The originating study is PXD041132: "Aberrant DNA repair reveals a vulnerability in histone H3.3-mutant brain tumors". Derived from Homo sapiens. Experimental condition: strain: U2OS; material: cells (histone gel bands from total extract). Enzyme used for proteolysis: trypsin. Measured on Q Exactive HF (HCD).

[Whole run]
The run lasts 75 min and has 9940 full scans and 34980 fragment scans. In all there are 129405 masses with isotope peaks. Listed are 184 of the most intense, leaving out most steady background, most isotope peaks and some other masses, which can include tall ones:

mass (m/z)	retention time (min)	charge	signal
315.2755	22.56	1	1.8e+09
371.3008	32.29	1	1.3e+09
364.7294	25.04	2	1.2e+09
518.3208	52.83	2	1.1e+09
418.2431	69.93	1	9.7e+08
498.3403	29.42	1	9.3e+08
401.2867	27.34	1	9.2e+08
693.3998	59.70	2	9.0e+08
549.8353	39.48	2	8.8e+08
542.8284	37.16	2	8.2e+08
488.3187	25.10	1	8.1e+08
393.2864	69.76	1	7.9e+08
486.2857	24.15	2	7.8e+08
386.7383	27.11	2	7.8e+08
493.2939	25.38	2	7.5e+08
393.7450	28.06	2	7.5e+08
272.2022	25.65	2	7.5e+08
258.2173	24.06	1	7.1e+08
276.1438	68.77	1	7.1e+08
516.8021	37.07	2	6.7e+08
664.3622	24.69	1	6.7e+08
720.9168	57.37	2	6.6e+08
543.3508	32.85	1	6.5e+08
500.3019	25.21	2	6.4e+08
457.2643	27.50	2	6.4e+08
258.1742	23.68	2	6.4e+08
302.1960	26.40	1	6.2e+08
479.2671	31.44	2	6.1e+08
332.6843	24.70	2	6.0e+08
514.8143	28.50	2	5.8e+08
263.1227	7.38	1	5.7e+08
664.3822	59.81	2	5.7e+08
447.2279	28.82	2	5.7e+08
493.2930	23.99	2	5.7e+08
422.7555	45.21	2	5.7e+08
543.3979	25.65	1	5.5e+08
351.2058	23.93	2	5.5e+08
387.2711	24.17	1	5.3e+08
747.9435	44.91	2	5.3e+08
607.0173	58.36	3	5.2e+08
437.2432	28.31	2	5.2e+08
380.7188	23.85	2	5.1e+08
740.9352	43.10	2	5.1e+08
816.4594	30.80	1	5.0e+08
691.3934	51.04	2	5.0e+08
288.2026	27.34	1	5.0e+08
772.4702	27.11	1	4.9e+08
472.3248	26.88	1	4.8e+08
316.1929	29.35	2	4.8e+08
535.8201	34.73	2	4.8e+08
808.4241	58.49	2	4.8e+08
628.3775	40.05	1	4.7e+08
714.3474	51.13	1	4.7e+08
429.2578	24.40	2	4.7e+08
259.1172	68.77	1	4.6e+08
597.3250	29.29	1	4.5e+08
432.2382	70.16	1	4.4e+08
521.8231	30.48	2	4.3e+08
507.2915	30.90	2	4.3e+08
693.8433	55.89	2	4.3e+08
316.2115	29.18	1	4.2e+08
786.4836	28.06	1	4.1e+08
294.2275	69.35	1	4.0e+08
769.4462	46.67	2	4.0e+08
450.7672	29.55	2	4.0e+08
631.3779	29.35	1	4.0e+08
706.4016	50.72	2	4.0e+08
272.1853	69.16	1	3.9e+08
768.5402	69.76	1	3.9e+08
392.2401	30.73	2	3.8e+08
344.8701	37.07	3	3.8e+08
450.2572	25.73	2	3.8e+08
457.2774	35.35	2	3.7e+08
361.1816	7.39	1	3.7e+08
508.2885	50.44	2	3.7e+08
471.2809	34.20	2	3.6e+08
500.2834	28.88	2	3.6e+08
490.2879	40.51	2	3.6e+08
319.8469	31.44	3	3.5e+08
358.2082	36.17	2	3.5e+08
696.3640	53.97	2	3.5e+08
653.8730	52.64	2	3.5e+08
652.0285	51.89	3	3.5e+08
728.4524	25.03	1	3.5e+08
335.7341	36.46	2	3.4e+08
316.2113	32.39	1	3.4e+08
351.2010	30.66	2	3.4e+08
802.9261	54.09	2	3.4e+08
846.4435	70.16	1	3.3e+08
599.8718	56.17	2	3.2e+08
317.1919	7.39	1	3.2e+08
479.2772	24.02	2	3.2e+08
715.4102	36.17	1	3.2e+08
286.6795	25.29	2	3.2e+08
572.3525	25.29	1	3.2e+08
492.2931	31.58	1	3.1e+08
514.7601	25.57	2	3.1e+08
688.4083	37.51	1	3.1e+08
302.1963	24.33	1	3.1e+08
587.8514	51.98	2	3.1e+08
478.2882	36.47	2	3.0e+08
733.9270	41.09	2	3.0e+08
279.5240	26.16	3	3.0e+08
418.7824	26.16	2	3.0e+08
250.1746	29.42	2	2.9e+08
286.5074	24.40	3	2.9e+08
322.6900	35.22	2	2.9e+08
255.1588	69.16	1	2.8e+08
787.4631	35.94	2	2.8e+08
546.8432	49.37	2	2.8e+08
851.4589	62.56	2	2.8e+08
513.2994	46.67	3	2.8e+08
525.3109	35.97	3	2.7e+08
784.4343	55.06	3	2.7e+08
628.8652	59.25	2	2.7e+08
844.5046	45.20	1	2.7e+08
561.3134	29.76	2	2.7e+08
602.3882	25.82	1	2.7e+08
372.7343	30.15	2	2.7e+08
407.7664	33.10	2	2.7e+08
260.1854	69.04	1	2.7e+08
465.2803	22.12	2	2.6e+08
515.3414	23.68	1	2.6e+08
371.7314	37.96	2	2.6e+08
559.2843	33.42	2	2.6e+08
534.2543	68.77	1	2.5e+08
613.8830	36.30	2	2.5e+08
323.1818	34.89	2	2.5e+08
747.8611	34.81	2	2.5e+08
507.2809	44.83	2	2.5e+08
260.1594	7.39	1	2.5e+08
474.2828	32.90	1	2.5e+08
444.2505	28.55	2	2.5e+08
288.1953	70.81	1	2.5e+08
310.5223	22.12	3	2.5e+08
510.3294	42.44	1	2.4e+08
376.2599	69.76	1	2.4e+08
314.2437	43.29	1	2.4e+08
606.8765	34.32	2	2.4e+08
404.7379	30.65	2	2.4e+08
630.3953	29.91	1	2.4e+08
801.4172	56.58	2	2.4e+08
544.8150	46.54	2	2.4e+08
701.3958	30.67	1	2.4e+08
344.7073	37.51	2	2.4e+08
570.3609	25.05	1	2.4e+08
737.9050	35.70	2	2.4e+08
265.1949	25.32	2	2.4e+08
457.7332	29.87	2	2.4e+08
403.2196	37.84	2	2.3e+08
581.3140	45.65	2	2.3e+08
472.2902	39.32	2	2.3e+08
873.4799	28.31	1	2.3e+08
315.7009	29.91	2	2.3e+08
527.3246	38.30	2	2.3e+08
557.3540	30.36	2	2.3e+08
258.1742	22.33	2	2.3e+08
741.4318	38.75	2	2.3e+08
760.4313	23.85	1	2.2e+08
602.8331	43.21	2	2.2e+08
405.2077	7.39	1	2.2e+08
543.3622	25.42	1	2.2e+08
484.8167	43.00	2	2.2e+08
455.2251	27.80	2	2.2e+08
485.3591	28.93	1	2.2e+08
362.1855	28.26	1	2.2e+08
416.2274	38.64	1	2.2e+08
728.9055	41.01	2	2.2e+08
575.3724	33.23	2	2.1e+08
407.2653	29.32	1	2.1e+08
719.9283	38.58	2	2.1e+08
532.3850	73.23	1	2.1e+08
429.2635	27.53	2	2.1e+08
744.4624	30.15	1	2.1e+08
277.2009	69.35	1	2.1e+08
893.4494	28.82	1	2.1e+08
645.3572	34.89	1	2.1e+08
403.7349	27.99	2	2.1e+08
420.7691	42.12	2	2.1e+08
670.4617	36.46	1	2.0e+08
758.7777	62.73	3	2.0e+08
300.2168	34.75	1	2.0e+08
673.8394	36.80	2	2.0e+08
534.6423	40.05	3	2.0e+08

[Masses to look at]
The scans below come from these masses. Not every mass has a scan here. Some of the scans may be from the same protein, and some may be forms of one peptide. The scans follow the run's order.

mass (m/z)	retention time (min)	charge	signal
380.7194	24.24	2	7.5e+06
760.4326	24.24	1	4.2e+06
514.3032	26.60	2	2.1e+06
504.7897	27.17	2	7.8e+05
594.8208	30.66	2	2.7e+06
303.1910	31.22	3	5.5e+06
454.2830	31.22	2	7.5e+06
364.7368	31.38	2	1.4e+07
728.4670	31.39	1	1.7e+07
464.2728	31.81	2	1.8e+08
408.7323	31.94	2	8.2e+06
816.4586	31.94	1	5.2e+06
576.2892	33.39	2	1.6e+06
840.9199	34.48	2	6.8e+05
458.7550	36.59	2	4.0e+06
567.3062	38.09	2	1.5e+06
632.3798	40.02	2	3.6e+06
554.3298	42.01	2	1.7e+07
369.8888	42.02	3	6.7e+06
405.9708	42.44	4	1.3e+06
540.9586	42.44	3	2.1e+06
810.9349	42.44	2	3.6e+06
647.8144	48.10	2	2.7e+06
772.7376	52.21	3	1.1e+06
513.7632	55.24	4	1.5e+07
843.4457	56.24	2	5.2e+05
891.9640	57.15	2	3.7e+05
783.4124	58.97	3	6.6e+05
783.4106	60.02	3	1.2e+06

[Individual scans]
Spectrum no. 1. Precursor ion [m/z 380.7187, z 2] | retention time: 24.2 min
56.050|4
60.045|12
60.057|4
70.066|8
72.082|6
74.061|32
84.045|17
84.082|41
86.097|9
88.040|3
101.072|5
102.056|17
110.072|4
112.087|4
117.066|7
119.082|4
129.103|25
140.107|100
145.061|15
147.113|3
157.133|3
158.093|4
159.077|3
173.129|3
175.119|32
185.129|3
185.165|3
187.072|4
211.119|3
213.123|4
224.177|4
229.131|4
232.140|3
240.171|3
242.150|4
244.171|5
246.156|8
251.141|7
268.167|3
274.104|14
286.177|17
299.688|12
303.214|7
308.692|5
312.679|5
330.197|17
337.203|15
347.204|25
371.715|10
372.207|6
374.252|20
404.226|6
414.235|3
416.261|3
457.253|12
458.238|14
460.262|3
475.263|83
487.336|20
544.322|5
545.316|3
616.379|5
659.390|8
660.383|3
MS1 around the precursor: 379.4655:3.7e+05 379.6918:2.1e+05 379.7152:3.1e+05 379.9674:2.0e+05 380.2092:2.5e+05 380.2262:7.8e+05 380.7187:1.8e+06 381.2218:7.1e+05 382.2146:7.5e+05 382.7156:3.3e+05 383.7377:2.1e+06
Fragment ions:
  175.119 y1 +R
  303.214 y2 +K
  374.252 y3 +A
  487.336 y4 +L
  244.171 y4^2
  616.379 y5 +E
  308.692 y5^2
  337.203 y6^2 +G
  145.061 b2 +SG
  274.104 b3 +E
  158.093 y1-NH3
  299.688 y5-H2O^2
  60.045 a1
  117.066 a2
  371.715 precursor-H2O^2
  372.207 precursor-NH3^2
  84.045 immonium E-H2O
  84.082 immonium K-NH3
  86.097 immonium L/I
  102.056 immonium E
  112.087 immonium R-NH3
Peptide call: SGELAKR
P(correct): 99%
Other candidates: -
Protein: Flap endonuclease 1 (FEN1, P39748) (or a close relative)

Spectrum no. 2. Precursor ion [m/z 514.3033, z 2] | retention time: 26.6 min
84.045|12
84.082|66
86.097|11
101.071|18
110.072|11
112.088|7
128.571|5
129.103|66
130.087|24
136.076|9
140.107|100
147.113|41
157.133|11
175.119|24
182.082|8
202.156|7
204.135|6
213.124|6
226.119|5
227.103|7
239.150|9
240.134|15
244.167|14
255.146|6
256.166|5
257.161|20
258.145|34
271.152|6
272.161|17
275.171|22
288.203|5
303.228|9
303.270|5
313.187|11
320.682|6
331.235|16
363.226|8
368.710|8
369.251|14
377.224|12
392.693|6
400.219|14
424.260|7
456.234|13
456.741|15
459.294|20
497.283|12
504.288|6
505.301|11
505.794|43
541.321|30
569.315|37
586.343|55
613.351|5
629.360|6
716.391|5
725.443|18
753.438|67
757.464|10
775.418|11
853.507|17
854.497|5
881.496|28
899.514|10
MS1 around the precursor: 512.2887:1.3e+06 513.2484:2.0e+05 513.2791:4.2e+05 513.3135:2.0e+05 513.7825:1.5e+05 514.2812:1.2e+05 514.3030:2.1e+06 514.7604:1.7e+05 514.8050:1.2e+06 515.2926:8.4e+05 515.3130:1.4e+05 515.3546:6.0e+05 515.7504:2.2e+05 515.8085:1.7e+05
Fragment ions:
  147.113 y1 +K
  275.171 y2 +Q
  459.294 y3 +K[Propionyl]
  757.464 y6 +GQI
  271.152 b3 +GGR
  456.234 b5 +GQ
  569.315 b6 +I
  753.438 b7 +K[Propionyl]
  377.224 b7^2
  881.496 b8 +Q
  129.103 y1-H2O
  130.087 y1-NH3
  257.161 y2-H2O
  258.145 y2-NH3
  368.710 b7-NH3^2
  541.321 a6
  725.443 a7
  853.507 a8
  505.301 precursor-H2O^2
  505.794 precursor-NH3^2
  84.045 immonium Q-NH3
  84.082 immonium K-NH3
  86.097 immonium L/I
  101.071 immonium Q
  112.088 immonium R-NH3
Peptide call: GGRGQIK[Propionyl]QK
P(correct): 90%
Other candidates: -
Protein: Density-regulated protein (DENR, O43583)

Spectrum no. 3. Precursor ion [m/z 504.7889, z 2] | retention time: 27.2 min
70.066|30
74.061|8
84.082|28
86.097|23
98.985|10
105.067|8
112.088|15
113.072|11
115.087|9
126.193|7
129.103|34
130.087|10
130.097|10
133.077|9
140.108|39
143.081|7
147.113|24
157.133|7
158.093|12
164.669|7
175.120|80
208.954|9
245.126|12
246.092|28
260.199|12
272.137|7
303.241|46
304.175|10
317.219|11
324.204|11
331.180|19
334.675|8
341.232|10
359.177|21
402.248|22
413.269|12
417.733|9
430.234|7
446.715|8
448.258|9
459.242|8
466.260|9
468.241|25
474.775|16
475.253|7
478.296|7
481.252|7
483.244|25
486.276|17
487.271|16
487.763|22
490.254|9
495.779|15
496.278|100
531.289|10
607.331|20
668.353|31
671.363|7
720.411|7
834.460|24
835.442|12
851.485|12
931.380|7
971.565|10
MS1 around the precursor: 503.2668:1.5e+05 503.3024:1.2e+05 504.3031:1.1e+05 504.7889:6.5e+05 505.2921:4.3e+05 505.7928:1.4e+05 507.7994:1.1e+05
Fragment ions:
  175.120 y1 +R
  402.248 y3 +LN
  531.289 y4 +E
  668.353 y5 +H
  334.675 y5^2
  341.232 b2 +K[Propionyl]R
  478.296 b3 +H
  607.331 b4 +E
  304.175 b4^2
  720.411 b5 +L
  834.460 b6 +N
  417.733 b6^2
  158.093 y1-NH3
  272.137 y2-NH3
  324.204 b2-NH3
  157.133 a1
  495.779 precursor-H2O^2
  496.278 precursor-NH3^2
  86.097 immonium L/I
  112.088 immonium R-NH3
Peptide call: K[Propionyl]RHELNR
P(correct): 80%
Other candidates: -
Protein: Unconventional myosin-Vb (MYO5B, Q9ULV0), if the peptide is right

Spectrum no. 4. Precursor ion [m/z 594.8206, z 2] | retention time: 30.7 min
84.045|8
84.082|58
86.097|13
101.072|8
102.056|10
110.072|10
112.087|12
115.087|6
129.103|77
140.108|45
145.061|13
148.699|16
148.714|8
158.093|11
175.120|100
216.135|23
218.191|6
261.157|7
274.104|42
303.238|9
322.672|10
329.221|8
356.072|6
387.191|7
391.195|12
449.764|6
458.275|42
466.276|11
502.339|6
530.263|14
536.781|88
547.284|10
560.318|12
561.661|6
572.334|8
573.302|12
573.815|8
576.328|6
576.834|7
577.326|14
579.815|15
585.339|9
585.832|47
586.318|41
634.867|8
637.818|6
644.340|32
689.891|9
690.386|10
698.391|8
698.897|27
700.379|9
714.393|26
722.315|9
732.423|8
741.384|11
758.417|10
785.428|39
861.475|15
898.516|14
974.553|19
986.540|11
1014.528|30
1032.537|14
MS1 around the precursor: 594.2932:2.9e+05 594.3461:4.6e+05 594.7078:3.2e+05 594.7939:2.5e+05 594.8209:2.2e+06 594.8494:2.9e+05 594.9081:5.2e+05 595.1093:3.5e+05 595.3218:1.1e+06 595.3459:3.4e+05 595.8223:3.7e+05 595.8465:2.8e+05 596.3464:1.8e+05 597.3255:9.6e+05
Relative to scan 1, the neutral mass is about 428.20 Da heavier. Recurring here: scan 1's b2, b3 and y1. Moved by the same mass, divided by the ion's charge: that scan's y4^2 to 458.275 (y7^2 here).
Fragment ions:
  175.120 y1 +R
  391.195 y3 +SE
  547.284 y4 +R
  458.275 y7^2 +LAK[Propionyl]
  145.061 b2 +SG
  274.104 b3 +E
  387.191 b4 +L
  1014.528 b9
  158.093 y1-NH3
  530.263 y4-NH3
  714.393 y5-NH3
  785.428 y6-NH3
  898.516 y7-NH3
  449.764 y7-NH3^2
  586.318 precursor-NH3^2
  84.045 immonium E-H2O
  86.097 immonium L/I
  102.056 immonium E
  112.087 immonium R-NH3
Peptide call: SGELAK[Propionyl]RSER
P(correct): 90%
Other candidates: -
Protein: Flap endonuclease 1 (FEN1, P39748)

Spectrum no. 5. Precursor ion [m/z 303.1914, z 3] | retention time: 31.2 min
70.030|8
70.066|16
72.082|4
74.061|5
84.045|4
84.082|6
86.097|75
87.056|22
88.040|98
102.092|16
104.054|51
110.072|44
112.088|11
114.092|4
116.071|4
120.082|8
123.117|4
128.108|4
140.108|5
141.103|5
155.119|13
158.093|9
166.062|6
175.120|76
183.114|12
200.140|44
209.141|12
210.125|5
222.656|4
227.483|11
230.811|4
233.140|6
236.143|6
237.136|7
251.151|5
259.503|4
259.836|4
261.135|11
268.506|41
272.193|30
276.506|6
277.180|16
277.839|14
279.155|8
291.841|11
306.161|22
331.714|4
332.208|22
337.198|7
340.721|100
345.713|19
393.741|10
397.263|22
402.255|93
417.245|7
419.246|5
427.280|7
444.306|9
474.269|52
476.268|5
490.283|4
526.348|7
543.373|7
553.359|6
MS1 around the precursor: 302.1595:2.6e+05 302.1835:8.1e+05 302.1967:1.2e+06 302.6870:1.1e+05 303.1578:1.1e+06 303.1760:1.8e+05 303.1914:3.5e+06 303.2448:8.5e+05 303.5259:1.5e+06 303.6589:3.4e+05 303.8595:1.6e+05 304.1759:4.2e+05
Fragment ions:
  175.120 y1 +R
  444.306 y3 +IR
  222.656 y3^2
  543.373 y4 +V
  272.193 y4^2
  340.721 y5^2 +H
  227.483 y5^3
  397.263 y6^2 +I
  158.093 y1-NH3
  427.280 y3-NH3
  526.348 y4-NH3
  332.208 y5-NH3^2
  210.125 b2-H2O
  87.056 a1
  200.140 a2
  337.198 a3
  209.141 internal HV-CO
  237.136 internal HV
  251.151 internal IH
  72.082 immonium V
  86.097 immonium L/I
  110.072 immonium H
  112.088 immonium R-NH3
Peptide call: NIHVIRR
P(correct): 98%
Other candidates: -
Protein: Glutathione synthetase (GSS, P48637)

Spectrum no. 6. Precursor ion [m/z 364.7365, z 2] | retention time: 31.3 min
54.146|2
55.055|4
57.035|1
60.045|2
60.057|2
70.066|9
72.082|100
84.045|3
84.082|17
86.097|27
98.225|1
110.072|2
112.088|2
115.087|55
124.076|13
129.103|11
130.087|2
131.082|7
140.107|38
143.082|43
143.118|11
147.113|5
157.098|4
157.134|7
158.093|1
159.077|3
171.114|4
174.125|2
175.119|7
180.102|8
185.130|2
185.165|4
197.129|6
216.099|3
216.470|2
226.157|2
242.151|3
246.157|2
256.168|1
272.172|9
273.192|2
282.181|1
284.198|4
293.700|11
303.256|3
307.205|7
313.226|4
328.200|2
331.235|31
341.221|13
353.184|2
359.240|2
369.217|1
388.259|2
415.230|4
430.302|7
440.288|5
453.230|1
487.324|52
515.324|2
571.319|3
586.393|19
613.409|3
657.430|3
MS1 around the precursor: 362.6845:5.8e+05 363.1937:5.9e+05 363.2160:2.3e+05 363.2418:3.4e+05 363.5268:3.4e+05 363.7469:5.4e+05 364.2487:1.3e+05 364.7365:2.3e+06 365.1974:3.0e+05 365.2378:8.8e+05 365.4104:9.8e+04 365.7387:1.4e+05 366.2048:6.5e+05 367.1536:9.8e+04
Fragment ions:
  147.113 y1 +K
  388.259 y3 +LQ
  487.324 y4 +V
  586.393 y5 +V
  293.700 y5^2
  657.430 y6 +A
  143.082 b2 +AA
  242.151 b3 +V
  341.221 b4 +V
  129.103 y1-H2O
  130.087 y1-NH3
  115.087 a2
  313.226 a4
  143.118 internal AV-CO
  171.114 internal AV
  440.288 internal VVLQ
  72.082 immonium V
  84.045 immonium Q-NH3
  84.082 immonium K-NH3
  86.097 immonium L/I
Peptide call: AAVVLQK
P(correct): 90%
Other candidates: -
Protein: Unconventional myosin-Vb (MYO5B, Q9ULV0)

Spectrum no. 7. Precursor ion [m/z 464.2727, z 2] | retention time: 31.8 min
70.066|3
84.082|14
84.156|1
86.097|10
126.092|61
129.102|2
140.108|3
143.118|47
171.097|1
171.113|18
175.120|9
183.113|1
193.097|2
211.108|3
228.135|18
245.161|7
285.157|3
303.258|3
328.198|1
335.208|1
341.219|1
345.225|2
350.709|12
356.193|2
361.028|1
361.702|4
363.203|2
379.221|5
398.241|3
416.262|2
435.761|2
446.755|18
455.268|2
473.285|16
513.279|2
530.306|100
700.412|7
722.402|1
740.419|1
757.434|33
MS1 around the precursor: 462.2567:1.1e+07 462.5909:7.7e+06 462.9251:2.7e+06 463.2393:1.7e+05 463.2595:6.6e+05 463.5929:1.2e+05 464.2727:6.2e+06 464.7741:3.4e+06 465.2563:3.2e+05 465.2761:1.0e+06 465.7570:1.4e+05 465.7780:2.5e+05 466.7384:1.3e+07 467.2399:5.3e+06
Fragment ions:
  175.120 y1 +R
  473.285 y3 +K[Propionyl]N
  530.306 y4 +G
  757.434 y6 +VQ
  379.221 y6^2
  171.113 b2 +IG
  398.241 b4 +VQ
  455.268 b5 +G
  513.279 y4-NH3
  143.118 a2
  228.135 internal VQ
  285.157 internal GVQ
  356.193 internal GK[Propionyl]N
  86.097 immonium L/I
Peptide call: IGVQGK[Propionyl]NR
P(correct): 90%
Other candidates: -
Protein: X-linked retinitis pigmentosa GTPase regulator-interacting protein 1 (RPGRIP1, Q96KN7)

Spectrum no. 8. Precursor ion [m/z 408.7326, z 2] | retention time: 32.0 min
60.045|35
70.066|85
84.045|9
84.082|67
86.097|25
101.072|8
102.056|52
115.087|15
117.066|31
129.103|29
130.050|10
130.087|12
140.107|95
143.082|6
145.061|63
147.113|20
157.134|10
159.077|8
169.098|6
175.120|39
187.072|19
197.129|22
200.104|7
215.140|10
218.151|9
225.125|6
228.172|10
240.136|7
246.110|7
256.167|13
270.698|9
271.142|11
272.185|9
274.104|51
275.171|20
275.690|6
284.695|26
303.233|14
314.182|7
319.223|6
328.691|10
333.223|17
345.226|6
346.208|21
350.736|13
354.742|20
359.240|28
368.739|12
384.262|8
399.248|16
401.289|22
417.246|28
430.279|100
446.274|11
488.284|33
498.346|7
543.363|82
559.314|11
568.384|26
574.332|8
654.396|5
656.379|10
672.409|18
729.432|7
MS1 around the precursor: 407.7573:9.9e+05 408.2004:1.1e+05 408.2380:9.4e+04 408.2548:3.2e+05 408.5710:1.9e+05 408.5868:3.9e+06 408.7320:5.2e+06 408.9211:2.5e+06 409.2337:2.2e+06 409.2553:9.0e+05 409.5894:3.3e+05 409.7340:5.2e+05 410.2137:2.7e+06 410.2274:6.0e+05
Against scan 1, the neutral mass is about 56.03 Da heavier. Recurring here: scan 1's b2, b3 and y1. Moved by the same mass, divided by the ion's charge: that scan's y2 to 359.240, y3 to 430.279, y4 to 543.363, y4^2 to 272.185, y5 to 672.409.
Fragment ions:
  175.120 y1 +R
  359.240 y2 +K[Propionyl]
  430.279 y3 +A
  543.363 y4 +L
  272.185 y4^2
  672.409 y5 +E
  729.432 y6 +G
  145.061 b2 +SG
  274.104 b3 +E
  654.396 y5-H2O
  60.045 a1
  117.066 a2
  246.110 a3
  84.045 immonium E-H2O
  86.097 immonium L/I
  102.056 immonium E
Peptide call: SGELAK[Propionyl]R
P(correct): 90%
Other candidates: -
Protein: Flap endonuclease 1 (FEN1, P39748) (or a close relative)

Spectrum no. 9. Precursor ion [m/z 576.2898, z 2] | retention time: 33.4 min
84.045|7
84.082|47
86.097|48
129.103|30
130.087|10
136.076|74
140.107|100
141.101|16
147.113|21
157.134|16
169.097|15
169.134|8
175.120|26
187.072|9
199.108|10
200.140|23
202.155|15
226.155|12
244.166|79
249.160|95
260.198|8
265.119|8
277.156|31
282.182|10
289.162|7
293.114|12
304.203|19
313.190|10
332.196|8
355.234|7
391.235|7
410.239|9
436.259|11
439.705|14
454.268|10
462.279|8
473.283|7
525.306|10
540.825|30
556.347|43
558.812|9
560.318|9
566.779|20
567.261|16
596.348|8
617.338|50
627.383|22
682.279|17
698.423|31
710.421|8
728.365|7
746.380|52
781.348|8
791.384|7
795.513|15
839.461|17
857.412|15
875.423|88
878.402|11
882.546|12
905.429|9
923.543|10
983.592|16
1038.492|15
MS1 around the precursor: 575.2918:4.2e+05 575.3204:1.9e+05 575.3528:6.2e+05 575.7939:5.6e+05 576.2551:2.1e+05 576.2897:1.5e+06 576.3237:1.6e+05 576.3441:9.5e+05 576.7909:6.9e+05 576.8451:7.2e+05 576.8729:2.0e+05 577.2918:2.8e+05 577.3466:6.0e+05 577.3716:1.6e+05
Fragment ions:
  175.120 y1 +R
  473.283 y3 +NK[Propionyl]
  560.318 y4 +S
  617.338 y5 +G
  746.380 y6 +E
  875.423 y7 +E
  1038.492 y8 +Y
  277.156 b2 +LY
  728.365 y6-H2O
  857.412 y7-H2O
  249.160 a2
  84.045 immonium E-H2O
  86.097 immonium L/I
  136.076 immonium Y
Peptide call: LYEEGSNK[Propionyl]R
P(correct): 90%
Other candidates: -
Protein: Proteasome subunit alpha type-3 (PSMA3, P25788)

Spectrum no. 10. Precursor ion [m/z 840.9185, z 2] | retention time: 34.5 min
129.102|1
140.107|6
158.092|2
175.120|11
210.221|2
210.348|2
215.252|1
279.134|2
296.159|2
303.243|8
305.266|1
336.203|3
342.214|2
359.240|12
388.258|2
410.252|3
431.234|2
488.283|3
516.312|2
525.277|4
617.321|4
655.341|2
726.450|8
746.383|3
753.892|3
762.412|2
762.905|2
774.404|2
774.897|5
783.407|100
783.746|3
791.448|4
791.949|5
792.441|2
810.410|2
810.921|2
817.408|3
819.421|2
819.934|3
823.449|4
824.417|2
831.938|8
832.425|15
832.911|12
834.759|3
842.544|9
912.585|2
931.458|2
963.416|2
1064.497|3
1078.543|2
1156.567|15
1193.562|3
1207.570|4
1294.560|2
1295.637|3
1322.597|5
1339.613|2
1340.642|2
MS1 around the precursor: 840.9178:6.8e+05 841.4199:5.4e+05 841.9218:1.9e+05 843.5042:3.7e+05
Fragment ions:
  175.120 y1 +R
  359.240 y2 +K[Propionyl]
  488.283 y3 +E
  617.321 y4 +E
  817.408 y6 +AE
  931.458 y7 +N
  1156.567 y9 +PQ
  783.407 y13^2
  525.277 b5
  1064.497 b10
  1193.562 b11 +E
  1322.597 b12 +E
  158.092 y1-NH3
  342.214 y2-NH3
  1295.637 y10-NH3
  746.383 y12-NH3^2
  774.404 y13-H2O^2
  774.897 y13-NH3^2
  410.252 internal GPVR
Peptide call: DGPVRPQNAEEEK[Propionyl]R
P(correct): 90%
Other candidates: -
Protein: Zinc transporter SLC39A7 (SLC39A7, Q92504)

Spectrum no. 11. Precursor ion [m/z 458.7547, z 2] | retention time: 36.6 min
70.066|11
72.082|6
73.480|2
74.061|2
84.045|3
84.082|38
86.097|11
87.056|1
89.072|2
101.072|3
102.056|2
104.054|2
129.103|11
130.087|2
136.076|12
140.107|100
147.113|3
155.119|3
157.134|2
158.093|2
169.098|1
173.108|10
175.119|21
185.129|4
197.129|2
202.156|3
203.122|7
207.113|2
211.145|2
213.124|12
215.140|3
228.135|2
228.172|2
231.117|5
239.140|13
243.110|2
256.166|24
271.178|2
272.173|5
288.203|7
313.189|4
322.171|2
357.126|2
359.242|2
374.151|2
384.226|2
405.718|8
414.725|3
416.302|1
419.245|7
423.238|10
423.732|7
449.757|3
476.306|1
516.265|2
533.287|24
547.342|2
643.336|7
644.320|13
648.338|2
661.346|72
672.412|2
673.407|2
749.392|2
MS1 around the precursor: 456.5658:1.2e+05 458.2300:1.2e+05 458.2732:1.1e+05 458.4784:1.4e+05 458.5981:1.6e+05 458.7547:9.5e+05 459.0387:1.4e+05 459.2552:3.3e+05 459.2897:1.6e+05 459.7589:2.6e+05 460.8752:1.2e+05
Fragment ions:
  175.119 y1 +R
  288.203 y2 +I
  419.245 y3 +M
  533.287 y4 +N
  661.346 y5 +Q
  423.238 y6^2 +K[Propionyl]
  256.166 b2 +AK[Propionyl]
  384.226 b3 +Q
  158.093 y1-NH3
  271.178 y2-NH3
  516.265 y4-NH3
  644.320 y5-NH3
  414.725 y6-NH3^2
  239.140 b2-NH3
  228.172 a2
  243.110 internal QN
  313.189 internal K[Propionyl]Q
  374.151 internal QNM
  84.045 immonium Q-NH3
  86.097 immonium L/I
  87.056 immonium N
  101.072 immonium Q
  104.054 immonium M
Peptide call: AK[Propionyl]QNMIR
P(correct): 90%
Other candidates: -
Protein: Large ribosomal subunit protein mL63 (MRPL57, Q9BQC6)

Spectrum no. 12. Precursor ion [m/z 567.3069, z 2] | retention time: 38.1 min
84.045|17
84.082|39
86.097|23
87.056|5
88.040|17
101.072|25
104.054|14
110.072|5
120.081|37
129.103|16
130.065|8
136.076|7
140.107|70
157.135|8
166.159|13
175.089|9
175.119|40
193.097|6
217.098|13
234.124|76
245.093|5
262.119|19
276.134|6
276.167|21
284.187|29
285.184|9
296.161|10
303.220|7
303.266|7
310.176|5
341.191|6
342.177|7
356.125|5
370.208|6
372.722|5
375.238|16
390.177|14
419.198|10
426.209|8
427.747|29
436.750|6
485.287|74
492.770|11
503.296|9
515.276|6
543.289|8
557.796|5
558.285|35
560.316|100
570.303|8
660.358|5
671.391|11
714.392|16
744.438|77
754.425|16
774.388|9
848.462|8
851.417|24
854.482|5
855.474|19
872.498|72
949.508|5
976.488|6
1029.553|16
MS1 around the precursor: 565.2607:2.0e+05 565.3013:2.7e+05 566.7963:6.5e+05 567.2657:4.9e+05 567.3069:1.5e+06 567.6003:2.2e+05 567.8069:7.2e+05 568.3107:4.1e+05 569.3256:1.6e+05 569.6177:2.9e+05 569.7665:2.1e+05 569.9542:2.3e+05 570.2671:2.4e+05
Fragment ions:
  175.119 y1 +R
  276.167 y2 +T
  375.238 y3 +V
  503.296 y4 +Q
  560.316 y5 +G
  744.438 y6 +K[Propionyl]
  372.722 y6^2
  872.498 y7 +Q
  436.750 y7^2
  262.119 b2 +NF
  390.177 b3 +Q
  485.287 y4-H2O
  543.289 y5-NH3
  854.482 y7-H2O
  855.474 y7-NH3
  427.747 y7-H2O^2
  245.093 b2-NH3
  87.056 a1
  234.124 a2
  276.134 internal FQ
  370.208 internal QK[Propionyl]G
  84.045 immonium Q-NH3
  101.072 immonium Q
  120.081 immonium F
Peptide call: NFQK[Propionyl]GQVTR
P(correct): 90%
Other candidates: -
Protein: Heme oxygenase 1 (HMOX1, P09601)

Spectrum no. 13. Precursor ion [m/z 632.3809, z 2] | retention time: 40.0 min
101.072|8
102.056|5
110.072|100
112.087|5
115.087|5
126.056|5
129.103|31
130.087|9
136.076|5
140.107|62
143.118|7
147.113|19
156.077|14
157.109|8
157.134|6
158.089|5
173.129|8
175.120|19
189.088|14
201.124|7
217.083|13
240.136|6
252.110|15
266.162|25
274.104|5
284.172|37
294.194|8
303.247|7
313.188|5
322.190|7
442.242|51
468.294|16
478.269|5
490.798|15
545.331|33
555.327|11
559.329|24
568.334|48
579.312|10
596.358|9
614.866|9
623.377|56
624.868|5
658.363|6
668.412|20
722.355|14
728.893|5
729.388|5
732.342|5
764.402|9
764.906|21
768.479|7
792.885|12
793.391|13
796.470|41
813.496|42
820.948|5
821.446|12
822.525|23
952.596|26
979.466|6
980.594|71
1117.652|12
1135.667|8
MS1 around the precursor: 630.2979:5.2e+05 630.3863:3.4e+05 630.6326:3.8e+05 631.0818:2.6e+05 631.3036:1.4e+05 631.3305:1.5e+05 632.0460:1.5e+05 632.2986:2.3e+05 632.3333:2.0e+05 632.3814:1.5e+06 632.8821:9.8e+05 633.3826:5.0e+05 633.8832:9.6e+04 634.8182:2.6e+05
Fragment ions:
  147.113 y1 +K
  284.172 y2 +H
  468.294 y3 +K[Propionyl]
  596.358 y4 +Q
  822.525 y6 +LI
  442.242 b4
  555.327 b5 +L
  668.412 b6 +I
  796.470 b7 +Q
  980.594 b8 +K[Propionyl]
  490.798 b8^2
  1117.652 b9 +H
  559.329 b9^2
  129.103 y1-H2O
  130.087 y1-NH3
  266.162 y2-H2O
  545.331 y9-H2O^2
  768.479 a7
  952.596 a8
  623.377 precursor-H2O^2
  294.194 internal K[Propionyl]H-CO
  313.188 internal QK[Propionyl]
  322.190 internal K[Propionyl]H
  101.072 immonium Q
  110.072 immonium H
  112.087 immonium R-NH3
Peptide call: RAVDLIQK[Propionyl]HK
P(correct): 90%
Other candidates: -
Protein: Flap endonuclease 1 (FEN1, P39748)

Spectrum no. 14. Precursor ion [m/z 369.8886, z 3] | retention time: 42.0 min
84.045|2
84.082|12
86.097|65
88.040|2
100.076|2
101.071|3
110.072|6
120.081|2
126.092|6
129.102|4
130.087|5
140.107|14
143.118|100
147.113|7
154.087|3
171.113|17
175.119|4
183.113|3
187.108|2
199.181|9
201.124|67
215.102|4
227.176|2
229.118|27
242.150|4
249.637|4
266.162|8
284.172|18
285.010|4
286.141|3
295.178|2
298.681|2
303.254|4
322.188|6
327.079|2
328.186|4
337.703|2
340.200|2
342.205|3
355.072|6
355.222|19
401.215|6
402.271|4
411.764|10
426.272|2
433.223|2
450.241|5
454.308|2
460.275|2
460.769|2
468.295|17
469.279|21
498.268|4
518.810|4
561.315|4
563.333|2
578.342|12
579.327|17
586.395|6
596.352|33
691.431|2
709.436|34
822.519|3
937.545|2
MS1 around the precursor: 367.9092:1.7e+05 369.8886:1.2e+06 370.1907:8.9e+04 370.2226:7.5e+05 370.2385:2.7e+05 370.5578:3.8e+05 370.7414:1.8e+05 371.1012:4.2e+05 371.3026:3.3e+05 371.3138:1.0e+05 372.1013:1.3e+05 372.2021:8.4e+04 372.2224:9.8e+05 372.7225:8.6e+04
Relative to scan 13, this peptide measures about 156.10 Da lighter. The peaks in common include that scan's y1, y2, y3, y4 and y6. Shifted by that mass: scan 13's b4 to 286.141 (b3 here).
Fragment ions:
  147.113 y1 +K
  284.172 y2 +H
  468.295 y3 +K[Propionyl]
  596.352 y4 +Q
  298.681 y4^2
  709.436 y5 +I
  355.222 y5^2
  822.519 y6 +L
  411.764 y6^2
  937.545 y7 +D
  469.279 y7^2
  518.810 y8^2 +V
  171.113 b2 +AV
  286.141 b3 +D
  129.102 y1-H2O
  130.087 y1-NH3
  266.162 y2-H2O
  578.342 y4-H2O
  579.327 y4-NH3
  460.275 y7-H2O^2
  460.769 y7-NH3^2
  143.118 a2
  187.108 internal VD-CO
  199.181 internal LI-CO
  201.124 internal DL-CO
  215.102 internal VD
  227.176 internal LI
  229.118 internal DL
  242.150 internal IQ
  322.188 internal K[Propionyl]H
  328.186 internal VDL
  342.205 internal DLI
  426.272 internal IQK[Propionyl]
  563.333 internal IQK[Propionyl]H
  84.045 immonium Q-NH3
  84.082 immonium K-NH3
  86.097 immonium L/I
  88.040 immonium D
  101.071 immonium Q
  110.072 immonium H
Peptide call: AVDLIQK[Propionyl]HK
P(correct): 90%
Other candidates: -
Protein: Flap endonuclease 1 (FEN1, P39748)

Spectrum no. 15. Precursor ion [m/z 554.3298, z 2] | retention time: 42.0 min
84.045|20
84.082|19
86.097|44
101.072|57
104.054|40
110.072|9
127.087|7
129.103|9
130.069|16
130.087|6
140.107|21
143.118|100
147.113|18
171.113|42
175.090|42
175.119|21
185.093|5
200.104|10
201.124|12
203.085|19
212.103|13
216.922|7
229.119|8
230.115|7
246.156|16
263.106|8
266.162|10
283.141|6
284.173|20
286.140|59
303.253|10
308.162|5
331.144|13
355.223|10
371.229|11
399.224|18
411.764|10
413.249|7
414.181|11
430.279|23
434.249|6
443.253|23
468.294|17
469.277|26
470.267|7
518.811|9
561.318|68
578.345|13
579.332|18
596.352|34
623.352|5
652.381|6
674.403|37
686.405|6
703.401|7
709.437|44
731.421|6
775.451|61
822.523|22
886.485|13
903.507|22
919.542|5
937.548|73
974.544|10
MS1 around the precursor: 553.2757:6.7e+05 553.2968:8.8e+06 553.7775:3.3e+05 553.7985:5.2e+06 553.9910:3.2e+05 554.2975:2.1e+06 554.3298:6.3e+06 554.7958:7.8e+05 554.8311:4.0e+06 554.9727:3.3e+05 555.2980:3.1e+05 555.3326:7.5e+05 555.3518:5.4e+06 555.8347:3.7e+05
Same neutral mass as scan 14, in a different charge state and at about the same time. Shared peaks include that scan's y4, y5, y5^2, y6, y6^2, y7, y7^2 and y8^2.
Fragment ions:
  147.113 y1 +K
  284.173 y2 +H
  468.294 y3 +K[Propionyl]
  596.352 y4 +Q
  709.437 y5 +I
  355.223 y5^2
  822.523 y6 +L
  411.764 y6^2
  937.548 y7 +D
  469.277 y7^2
  518.811 y8^2 +V
  171.113 b2 +AV
  286.140 b3 +D
  399.224 b4 +L
  129.103 y1-H2O
  130.087 y1-NH3
  266.162 y2-H2O
  578.345 y4-H2O
  579.332 y4-NH3
  919.542 y7-H2O
  143.118 a2
  371.229 a4
  201.124 internal DL-CO
  229.119 internal DL
  84.045 immonium Q-NH3
  84.082 immonium K-NH3
  86.097 immonium L/I
  101.072 immonium Q
  110.072 immonium H
Peptide call: AVDLIQK[Propionyl]HK
P(correct): 90%
Other candidates: -
Protein: Flap endonuclease 1 (FEN1, P39748)

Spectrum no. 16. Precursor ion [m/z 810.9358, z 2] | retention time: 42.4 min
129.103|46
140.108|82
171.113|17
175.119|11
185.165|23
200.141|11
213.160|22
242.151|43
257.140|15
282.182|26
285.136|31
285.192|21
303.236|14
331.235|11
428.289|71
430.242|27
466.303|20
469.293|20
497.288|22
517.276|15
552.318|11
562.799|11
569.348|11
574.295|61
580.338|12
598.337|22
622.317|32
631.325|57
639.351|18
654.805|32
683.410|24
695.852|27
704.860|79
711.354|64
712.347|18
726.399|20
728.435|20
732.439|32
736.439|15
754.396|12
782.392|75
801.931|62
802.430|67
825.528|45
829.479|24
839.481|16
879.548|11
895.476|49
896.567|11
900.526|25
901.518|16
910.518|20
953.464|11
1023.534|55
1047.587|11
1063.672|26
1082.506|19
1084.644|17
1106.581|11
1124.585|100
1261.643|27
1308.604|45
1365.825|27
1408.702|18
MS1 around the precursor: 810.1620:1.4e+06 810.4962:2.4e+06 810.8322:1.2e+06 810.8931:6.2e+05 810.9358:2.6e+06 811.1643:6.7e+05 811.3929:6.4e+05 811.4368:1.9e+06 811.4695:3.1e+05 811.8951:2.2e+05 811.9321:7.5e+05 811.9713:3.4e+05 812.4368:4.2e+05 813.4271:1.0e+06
Fragment ions:
  175.119 y1 +R
  430.242 y4 +PTG
  517.276 y5 +S
  574.295 y6 +G
  711.354 y7 +H
  782.392 y8 +A
  895.476 y9 +L
  1023.534 y10 +Q
  1124.585 y11 +T
  562.799 y11^2
  1261.643 y12 +H
  631.325 y12^2
  1408.702 y13 +F
  704.860 y13^2
  754.396 y14^2 +V
  213.160 b2 +LV
  497.288 b4 +FH
  598.337 b5 +T
  726.399 b6 +Q
  839.481 b7 +L
  910.518 b8 +A
  1106.581 y11-H2O
  622.317 y12-H2O^2
  695.852 y13-H2O^2
  185.165 a2
  469.293 a4
  801.931 precursor-H2O^2
  802.430 precursor-NH3^2
  242.151 internal QL
  257.140 internal FH-CO
  285.136 internal FH
Peptide call: LVFHTQLAHGSPTGR
P(correct): 99%
Other candidates: -
Protein: PDZ domain-containing protein GIPC1 (GIPC1, O14908)

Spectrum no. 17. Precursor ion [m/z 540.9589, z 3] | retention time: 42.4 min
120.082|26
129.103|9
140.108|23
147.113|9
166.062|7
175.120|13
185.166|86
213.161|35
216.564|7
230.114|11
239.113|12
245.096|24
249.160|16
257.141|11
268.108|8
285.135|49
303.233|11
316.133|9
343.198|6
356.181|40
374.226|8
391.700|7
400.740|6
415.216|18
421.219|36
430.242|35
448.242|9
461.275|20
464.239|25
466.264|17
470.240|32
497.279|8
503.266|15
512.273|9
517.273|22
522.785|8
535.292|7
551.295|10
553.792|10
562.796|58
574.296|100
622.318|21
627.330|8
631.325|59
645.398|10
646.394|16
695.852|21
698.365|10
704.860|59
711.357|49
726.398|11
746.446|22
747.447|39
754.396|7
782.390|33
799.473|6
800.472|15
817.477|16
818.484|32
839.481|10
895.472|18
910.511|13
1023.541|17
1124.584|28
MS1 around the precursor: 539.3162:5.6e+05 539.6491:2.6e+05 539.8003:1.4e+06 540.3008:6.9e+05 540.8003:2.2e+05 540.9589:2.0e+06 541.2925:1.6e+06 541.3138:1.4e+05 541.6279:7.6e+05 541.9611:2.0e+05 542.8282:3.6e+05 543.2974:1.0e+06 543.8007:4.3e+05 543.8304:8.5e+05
The same neutral mass as scan 16, in a different charge state and at about the same time. Recurring here: scan 16's y8, y9, y10, y11, y11^2, y12^2, y13^2 and y14^2.
Fragment ions:
  175.120 y1 +R
  430.242 y4 +PTG
  517.273 y5 +S
  574.296 y6 +G
  711.357 y7 +H
  356.181 y7^2
  782.390 y8 +A
  391.700 y8^2
  895.472 y9 +L
  448.242 y9^2
  1023.541 y10 +Q
  512.273 y10^2
  1124.584 y11 +T
  562.796 y11^2
  631.325 y12^2 +H
  421.219 y12^3
  704.860 y13^2 +F
  470.240 y13^3
  754.396 y14^2 +V
  213.161 b2 +LV
  726.398 b6
  839.481 b7 +L
  910.511 b8 +A
  503.266 y10-H2O^2
  553.792 y11-H2O^2
  622.318 y12-H2O^2
  695.852 y13-H2O^2
  185.166 a2
  230.114 internal TQ
  239.113 internal HT
  257.141 internal FH-CO
  285.135 internal FH
  343.198 internal TQL
  120.082 immonium F
Peptide call: LVFHTQLAHGSPTGR
P(correct): 99%
Other candidates: -
Protein: PDZ domain-containing protein GIPC1 (GIPC1, O14908)

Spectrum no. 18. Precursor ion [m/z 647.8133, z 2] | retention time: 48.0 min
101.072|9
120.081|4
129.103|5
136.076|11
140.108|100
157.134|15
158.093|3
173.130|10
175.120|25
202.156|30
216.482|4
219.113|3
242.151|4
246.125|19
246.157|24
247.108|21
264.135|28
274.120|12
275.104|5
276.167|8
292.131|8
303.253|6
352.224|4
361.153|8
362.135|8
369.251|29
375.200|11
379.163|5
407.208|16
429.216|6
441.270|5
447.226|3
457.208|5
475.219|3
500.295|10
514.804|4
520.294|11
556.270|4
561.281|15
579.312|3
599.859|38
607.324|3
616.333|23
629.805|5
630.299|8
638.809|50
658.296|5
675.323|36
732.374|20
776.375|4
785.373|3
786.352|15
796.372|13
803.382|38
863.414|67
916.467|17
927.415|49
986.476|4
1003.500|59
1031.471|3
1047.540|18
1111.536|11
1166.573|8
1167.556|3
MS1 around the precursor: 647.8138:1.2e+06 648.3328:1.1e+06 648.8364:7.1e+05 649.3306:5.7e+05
Fragment ions:
  175.120 y1 +R
  246.157 y2 +A
  375.200 y3 +E
  561.281 y4 +W
  675.323 y5 +N
  803.382 y6 +Q
  916.467 y7 +L
  1003.500 y8 +S
  1166.573 y9 +Y
  292.131 b2 +QY
  379.163 b3 +S
  158.093 y1-NH3
  658.296 y5-NH3
  785.373 y6-H2O
  786.352 y6-NH3
  986.476 y8-NH3
  274.120 b2-H2O
  275.104 b2-NH3
  361.153 b3-H2O
  362.135 b3-NH3
  475.219 b4-NH3
  1031.471 b8-H2O
  101.072 a1
  264.135 a2
  638.809 precursor-H2O^2
  242.151 internal LQ
  136.076 immonium Y
Peptide call: QYSLQNWEAR
P(correct): 99%
Other candidates: -
Protein: Glutathione synthetase (GSS, P48637)

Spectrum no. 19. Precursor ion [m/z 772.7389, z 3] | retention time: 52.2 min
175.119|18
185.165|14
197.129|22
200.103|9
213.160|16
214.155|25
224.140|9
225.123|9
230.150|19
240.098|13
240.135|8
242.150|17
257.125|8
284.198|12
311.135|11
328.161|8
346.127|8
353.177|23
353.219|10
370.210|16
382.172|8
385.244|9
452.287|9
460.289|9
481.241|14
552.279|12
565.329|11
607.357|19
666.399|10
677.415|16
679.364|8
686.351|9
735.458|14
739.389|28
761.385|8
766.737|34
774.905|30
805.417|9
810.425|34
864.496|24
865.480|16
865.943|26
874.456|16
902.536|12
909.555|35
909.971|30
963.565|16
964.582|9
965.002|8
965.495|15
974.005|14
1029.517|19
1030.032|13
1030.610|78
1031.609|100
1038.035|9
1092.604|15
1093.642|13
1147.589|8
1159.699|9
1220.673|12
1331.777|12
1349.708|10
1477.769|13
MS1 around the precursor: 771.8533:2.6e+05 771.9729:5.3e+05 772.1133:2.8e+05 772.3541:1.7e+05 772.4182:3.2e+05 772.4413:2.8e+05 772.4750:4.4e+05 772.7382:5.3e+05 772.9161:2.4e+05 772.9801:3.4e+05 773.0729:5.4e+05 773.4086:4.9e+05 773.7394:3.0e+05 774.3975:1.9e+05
Fragment ions:
  175.119 y1 +R
  460.289 y3 +TK[Propionyl]
  607.357 y4 +F
  735.458 y5 +K
  864.496 y6 +E
  963.565 y7 +V
  1092.604 y8 +E
  1220.673 y9 +Q
  1349.708 y10 +E
  1477.769 y12 +GA
  739.389 y12^2
  774.905 y13^2 +A
  810.425 y14^2 +A
  874.456 y15^2 +Q
  909.971 y16^2 +A
  974.005 y17^2 +Q
  1038.035 y18^2 +Q
  242.150 b2 +QL
  370.210 b3 +Q
  865.943 y15-NH3^2
  965.002 y17-H2O^2
  965.495 y17-NH3^2
  1029.517 y18-NH3^2
  224.140 b2-H2O
  225.123 b2-NH3
  481.241 b4-NH3
  552.279 b5-NH3
  214.155 a2
  766.737 precursor-H2O^3
  200.103 internal QA
  257.125 internal QQ
  328.161 internal QQA
Peptide call: QLQQAQAAGAEQEVEKFTK[Propionyl]R
P(correct): 90%
Other candidates: -
Protein: Flap endonuclease 1 (FEN1, P39748)

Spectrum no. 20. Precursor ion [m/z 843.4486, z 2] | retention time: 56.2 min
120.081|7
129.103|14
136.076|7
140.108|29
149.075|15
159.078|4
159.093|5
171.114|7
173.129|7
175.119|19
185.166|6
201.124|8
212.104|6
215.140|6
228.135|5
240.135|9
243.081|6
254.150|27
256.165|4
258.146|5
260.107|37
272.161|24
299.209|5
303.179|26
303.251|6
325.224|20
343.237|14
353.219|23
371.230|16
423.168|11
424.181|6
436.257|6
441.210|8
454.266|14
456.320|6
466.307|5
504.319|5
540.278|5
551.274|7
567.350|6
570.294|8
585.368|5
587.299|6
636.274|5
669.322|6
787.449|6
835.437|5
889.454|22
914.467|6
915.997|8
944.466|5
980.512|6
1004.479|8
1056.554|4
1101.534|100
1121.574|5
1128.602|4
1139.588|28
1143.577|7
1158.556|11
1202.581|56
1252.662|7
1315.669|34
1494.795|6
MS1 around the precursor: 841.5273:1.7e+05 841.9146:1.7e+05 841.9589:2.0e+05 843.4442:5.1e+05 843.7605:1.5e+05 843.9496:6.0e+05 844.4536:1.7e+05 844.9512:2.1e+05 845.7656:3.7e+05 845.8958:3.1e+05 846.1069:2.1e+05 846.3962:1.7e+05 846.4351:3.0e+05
Fragment ions:
  175.119 y1 +R
  303.179 y3 +GA
  889.454 y7
  1004.479 y8 +D
  1101.534 y9 +P
  551.274 y9^2
  1202.581 y10 +T
  1315.669 y11 +I
  171.114 b2 +LG
  272.161 b3 +T
  371.230 b4 +V
  585.368 b6 +IT
  254.150 b3-H2O
  353.219 b4-H2O
  466.307 b5-H2O
  567.350 b6-H2O
  343.237 a4
  159.078 internal GT
  173.129 internal TV-CO
  201.124 internal TV
  215.140 internal IT
  240.135 internal GTV-H2O
  258.146 internal GTV
  159.093 immonium W
Peptide call: LGTVITPDTWK[Propionyl]DGAR
P(correct): 85%
Other candidates: -
Protein: Cysteine-rich PDZ-binding protein (CRIPT, Q9P021)

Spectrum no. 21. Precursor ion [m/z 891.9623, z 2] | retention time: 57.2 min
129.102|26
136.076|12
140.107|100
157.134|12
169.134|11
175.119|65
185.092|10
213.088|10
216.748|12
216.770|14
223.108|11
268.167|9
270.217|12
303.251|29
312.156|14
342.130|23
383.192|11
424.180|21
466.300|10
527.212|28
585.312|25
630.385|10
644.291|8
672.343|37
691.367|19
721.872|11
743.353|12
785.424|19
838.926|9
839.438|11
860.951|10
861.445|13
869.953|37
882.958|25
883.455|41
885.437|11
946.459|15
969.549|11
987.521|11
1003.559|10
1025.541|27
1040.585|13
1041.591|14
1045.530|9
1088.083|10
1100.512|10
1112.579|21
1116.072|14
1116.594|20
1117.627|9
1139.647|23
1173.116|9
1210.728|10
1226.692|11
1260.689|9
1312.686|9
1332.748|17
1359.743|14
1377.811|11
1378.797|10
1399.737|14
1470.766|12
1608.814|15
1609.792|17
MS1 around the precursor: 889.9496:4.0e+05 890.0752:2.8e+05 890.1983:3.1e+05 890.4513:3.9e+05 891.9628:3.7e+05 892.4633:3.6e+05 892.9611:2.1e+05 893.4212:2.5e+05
Fragment ions:
  175.119 y1 +R
  1025.541 y8
  1112.579 y9 +S
  1312.686 y11 +SL
  1399.737 y12 +S
  1470.766 y13 +A
  785.424 y14^2 +V
  213.088 b2 +DP
  312.156 b3 +V
  383.192 b4 +A
  691.367 y12-H2O^2
  185.092 a2
  882.958 precursor-NH3^2
  268.167 internal PVA
  136.076 immonium Y
  883.455 precursor-NH3^2 M+1
Peptide call: DPVASSLSPYFGTK[Propionyl]TR via the M+1 peak
P(correct): 40%
Other candidates: -
Protein: Multiple inositol polyphosphate phosphatase 1 (MINPP1, Q9UNW1), if the peptide is right

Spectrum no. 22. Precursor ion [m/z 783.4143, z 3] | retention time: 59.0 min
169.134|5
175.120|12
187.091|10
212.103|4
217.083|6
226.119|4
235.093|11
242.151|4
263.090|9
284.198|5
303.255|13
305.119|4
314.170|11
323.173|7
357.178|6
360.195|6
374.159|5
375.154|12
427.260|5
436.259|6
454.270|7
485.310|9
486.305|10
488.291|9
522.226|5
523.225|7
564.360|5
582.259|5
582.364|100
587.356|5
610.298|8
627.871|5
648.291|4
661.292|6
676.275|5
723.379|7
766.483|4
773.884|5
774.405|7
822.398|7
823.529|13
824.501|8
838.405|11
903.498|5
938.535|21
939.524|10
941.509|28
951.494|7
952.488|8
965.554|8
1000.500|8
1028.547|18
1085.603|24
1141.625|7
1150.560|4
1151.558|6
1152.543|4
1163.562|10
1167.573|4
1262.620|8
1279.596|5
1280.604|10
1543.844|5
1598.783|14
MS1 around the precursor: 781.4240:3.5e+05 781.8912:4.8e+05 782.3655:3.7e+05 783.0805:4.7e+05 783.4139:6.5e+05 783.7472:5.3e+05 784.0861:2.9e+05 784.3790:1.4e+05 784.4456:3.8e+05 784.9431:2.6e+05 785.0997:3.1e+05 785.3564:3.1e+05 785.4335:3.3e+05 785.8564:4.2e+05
Fragment ions:
  485.310 y4
  582.364 y5 +P
  766.483 y6 +K[Propionyl]
  938.535 y8 +DG
  1085.603 y9 +F
  263.090 b2 +MM
  676.275 b6
  1000.500 b9 +KPV
  1163.562 b10 +Y
  235.093 a2
  648.291 a6
  323.173 internal PPQ
  357.178 internal DGK[Propionyl]
  360.195 internal PVY
  436.259 internal GK[Propionyl]PP
  488.291 internal KPVY
Peptide call: MMENGIKPVYVFDGK[Propionyl]PPQLK via the M+1 peak
P(correct): 90%
Other candidates: -
Protein: Flap endonuclease 1 (FEN1, P39748)

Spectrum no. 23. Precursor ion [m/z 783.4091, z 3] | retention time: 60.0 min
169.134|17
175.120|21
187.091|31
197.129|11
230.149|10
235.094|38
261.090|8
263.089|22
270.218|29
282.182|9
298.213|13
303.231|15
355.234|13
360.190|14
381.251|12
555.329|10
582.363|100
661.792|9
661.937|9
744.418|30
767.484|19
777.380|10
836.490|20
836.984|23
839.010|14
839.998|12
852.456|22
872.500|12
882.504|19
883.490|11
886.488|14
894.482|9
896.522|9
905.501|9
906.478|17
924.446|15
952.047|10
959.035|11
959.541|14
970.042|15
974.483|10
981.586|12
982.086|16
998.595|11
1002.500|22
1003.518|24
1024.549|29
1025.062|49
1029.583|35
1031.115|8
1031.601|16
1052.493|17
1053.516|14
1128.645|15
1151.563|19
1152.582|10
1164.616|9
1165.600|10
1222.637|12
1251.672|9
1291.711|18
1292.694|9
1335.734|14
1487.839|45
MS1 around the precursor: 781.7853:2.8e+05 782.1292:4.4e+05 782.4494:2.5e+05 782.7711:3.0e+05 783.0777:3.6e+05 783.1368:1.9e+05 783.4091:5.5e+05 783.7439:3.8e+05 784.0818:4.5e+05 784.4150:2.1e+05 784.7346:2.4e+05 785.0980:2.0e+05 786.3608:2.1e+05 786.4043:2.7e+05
Fragment ions:
  582.363 y5
  767.484 y7 +GK
  882.504 y8 +D
  1029.583 y9 +F
  1128.645 y10 +V
  1291.711 y11 +Y
  1487.839 y13 +PV
  744.418 y13^2
  836.490 y14^2 +K[Propionyl]
  263.089 b2 +MM
  970.042 y17-H2O^2
  235.094 a2
  355.234 internal GIK[Propionyl]
  360.190 internal PVY
  381.251 internal K[Propionyl]PV
  836.984 y14^2 M+1
Peptide call: MMEN[Deamidated]GIK[Propionyl]PVYVFDGKPPQLK
P(correct): 35%
Other candidates: -
Protein: Flap endonuclease 1 (FEN1, P39748), if the peptide is right

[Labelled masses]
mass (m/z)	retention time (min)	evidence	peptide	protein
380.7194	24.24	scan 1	SGELAKR	FEN1 (or a close relative)
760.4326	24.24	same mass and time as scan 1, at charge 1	SGELAKR	FEN1 (or a close relative)
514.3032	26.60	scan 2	GGRGQIK[Propionyl]QK	DENR
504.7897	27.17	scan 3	K[Propionyl]RHELNR (uncertain)	MYO5B, if the peptide is right
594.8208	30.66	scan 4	SGELAK[Propionyl]RSER	FEN1
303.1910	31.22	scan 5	NIHVIRR	GSS
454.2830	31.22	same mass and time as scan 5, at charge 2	NIHVIRR	GSS
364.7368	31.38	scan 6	AAVVLQK	MYO5B
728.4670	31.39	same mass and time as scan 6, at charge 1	AAVVLQK	MYO5B
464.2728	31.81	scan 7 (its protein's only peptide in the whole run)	IGVQGK[Propionyl]NR	RPGRIP1 (rests on one peptide)
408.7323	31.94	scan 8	SGELAK[Propionyl]R	FEN1 (or a close relative)
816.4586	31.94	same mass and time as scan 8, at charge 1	SGELAK[Propionyl]R	FEN1 (or a close relative)
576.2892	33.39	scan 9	LYEEGSNK[Propionyl]R	PSMA3
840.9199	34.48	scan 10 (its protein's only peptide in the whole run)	DGPVRPQNAEEEK[Propionyl]R	SLC39A7 (rests on one peptide)
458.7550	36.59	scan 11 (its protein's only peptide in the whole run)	AK[Propionyl]QNMIR	MRPL57 (rests on one peptide)
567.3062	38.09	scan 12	NFQK[Propionyl]GQVTR	HMOX1
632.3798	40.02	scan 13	RAVDLIQK[Propionyl]HK	FEN1
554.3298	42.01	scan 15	AVDLIQK[Propionyl]HK	FEN1
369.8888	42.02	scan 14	AVDLIQK[Propionyl]HK	FEN1
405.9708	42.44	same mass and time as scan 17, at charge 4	LVFHTQLAHGSPTGR	GIPC1
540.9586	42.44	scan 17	LVFHTQLAHGSPTGR	GIPC1
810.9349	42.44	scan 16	LVFHTQLAHGSPTGR	GIPC1
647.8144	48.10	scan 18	QYSLQNWEAR	GSS
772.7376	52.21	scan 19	QLQQAQAAGAEQEVEKFTK[Propionyl]R	FEN1
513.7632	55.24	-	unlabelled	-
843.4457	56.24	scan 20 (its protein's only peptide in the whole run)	LGTVITPDTWK[Propionyl]DGAR	CRIPT (rests on one peptide)
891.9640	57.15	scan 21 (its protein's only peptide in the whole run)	DPVASSLSPYFGTK[Propionyl]TR via the M+1 peak (only a guess)	MINPP1, if the peptide is right (rests on one peptide)
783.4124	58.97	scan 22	MMENGIKPVYVFDGK[Propionyl]PPQLK via the M+1 peak	FEN1
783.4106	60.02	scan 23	MMEN[Deamidated]GIK[Propionyl]PVYVFDGKPPQLK (only a guess)	FEN1, if the peptide is right

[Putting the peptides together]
- Scans 1, 4, 8, 13, 14, 15, 19 and 22: 6 peptides of Flap endonuclease 1 (FEN1, P39748). These scans cover residues 74-103, 110-129 and 245-254 of its 380 residues. 1 of the peptides could also come from a close relative. Scan 23 may belong here too.
- Scans 5 and 18: 2 peptides of Glutathione synthetase (GSS, P48637). These scans cover residues 231-237 and 274-283 of its 474 residues.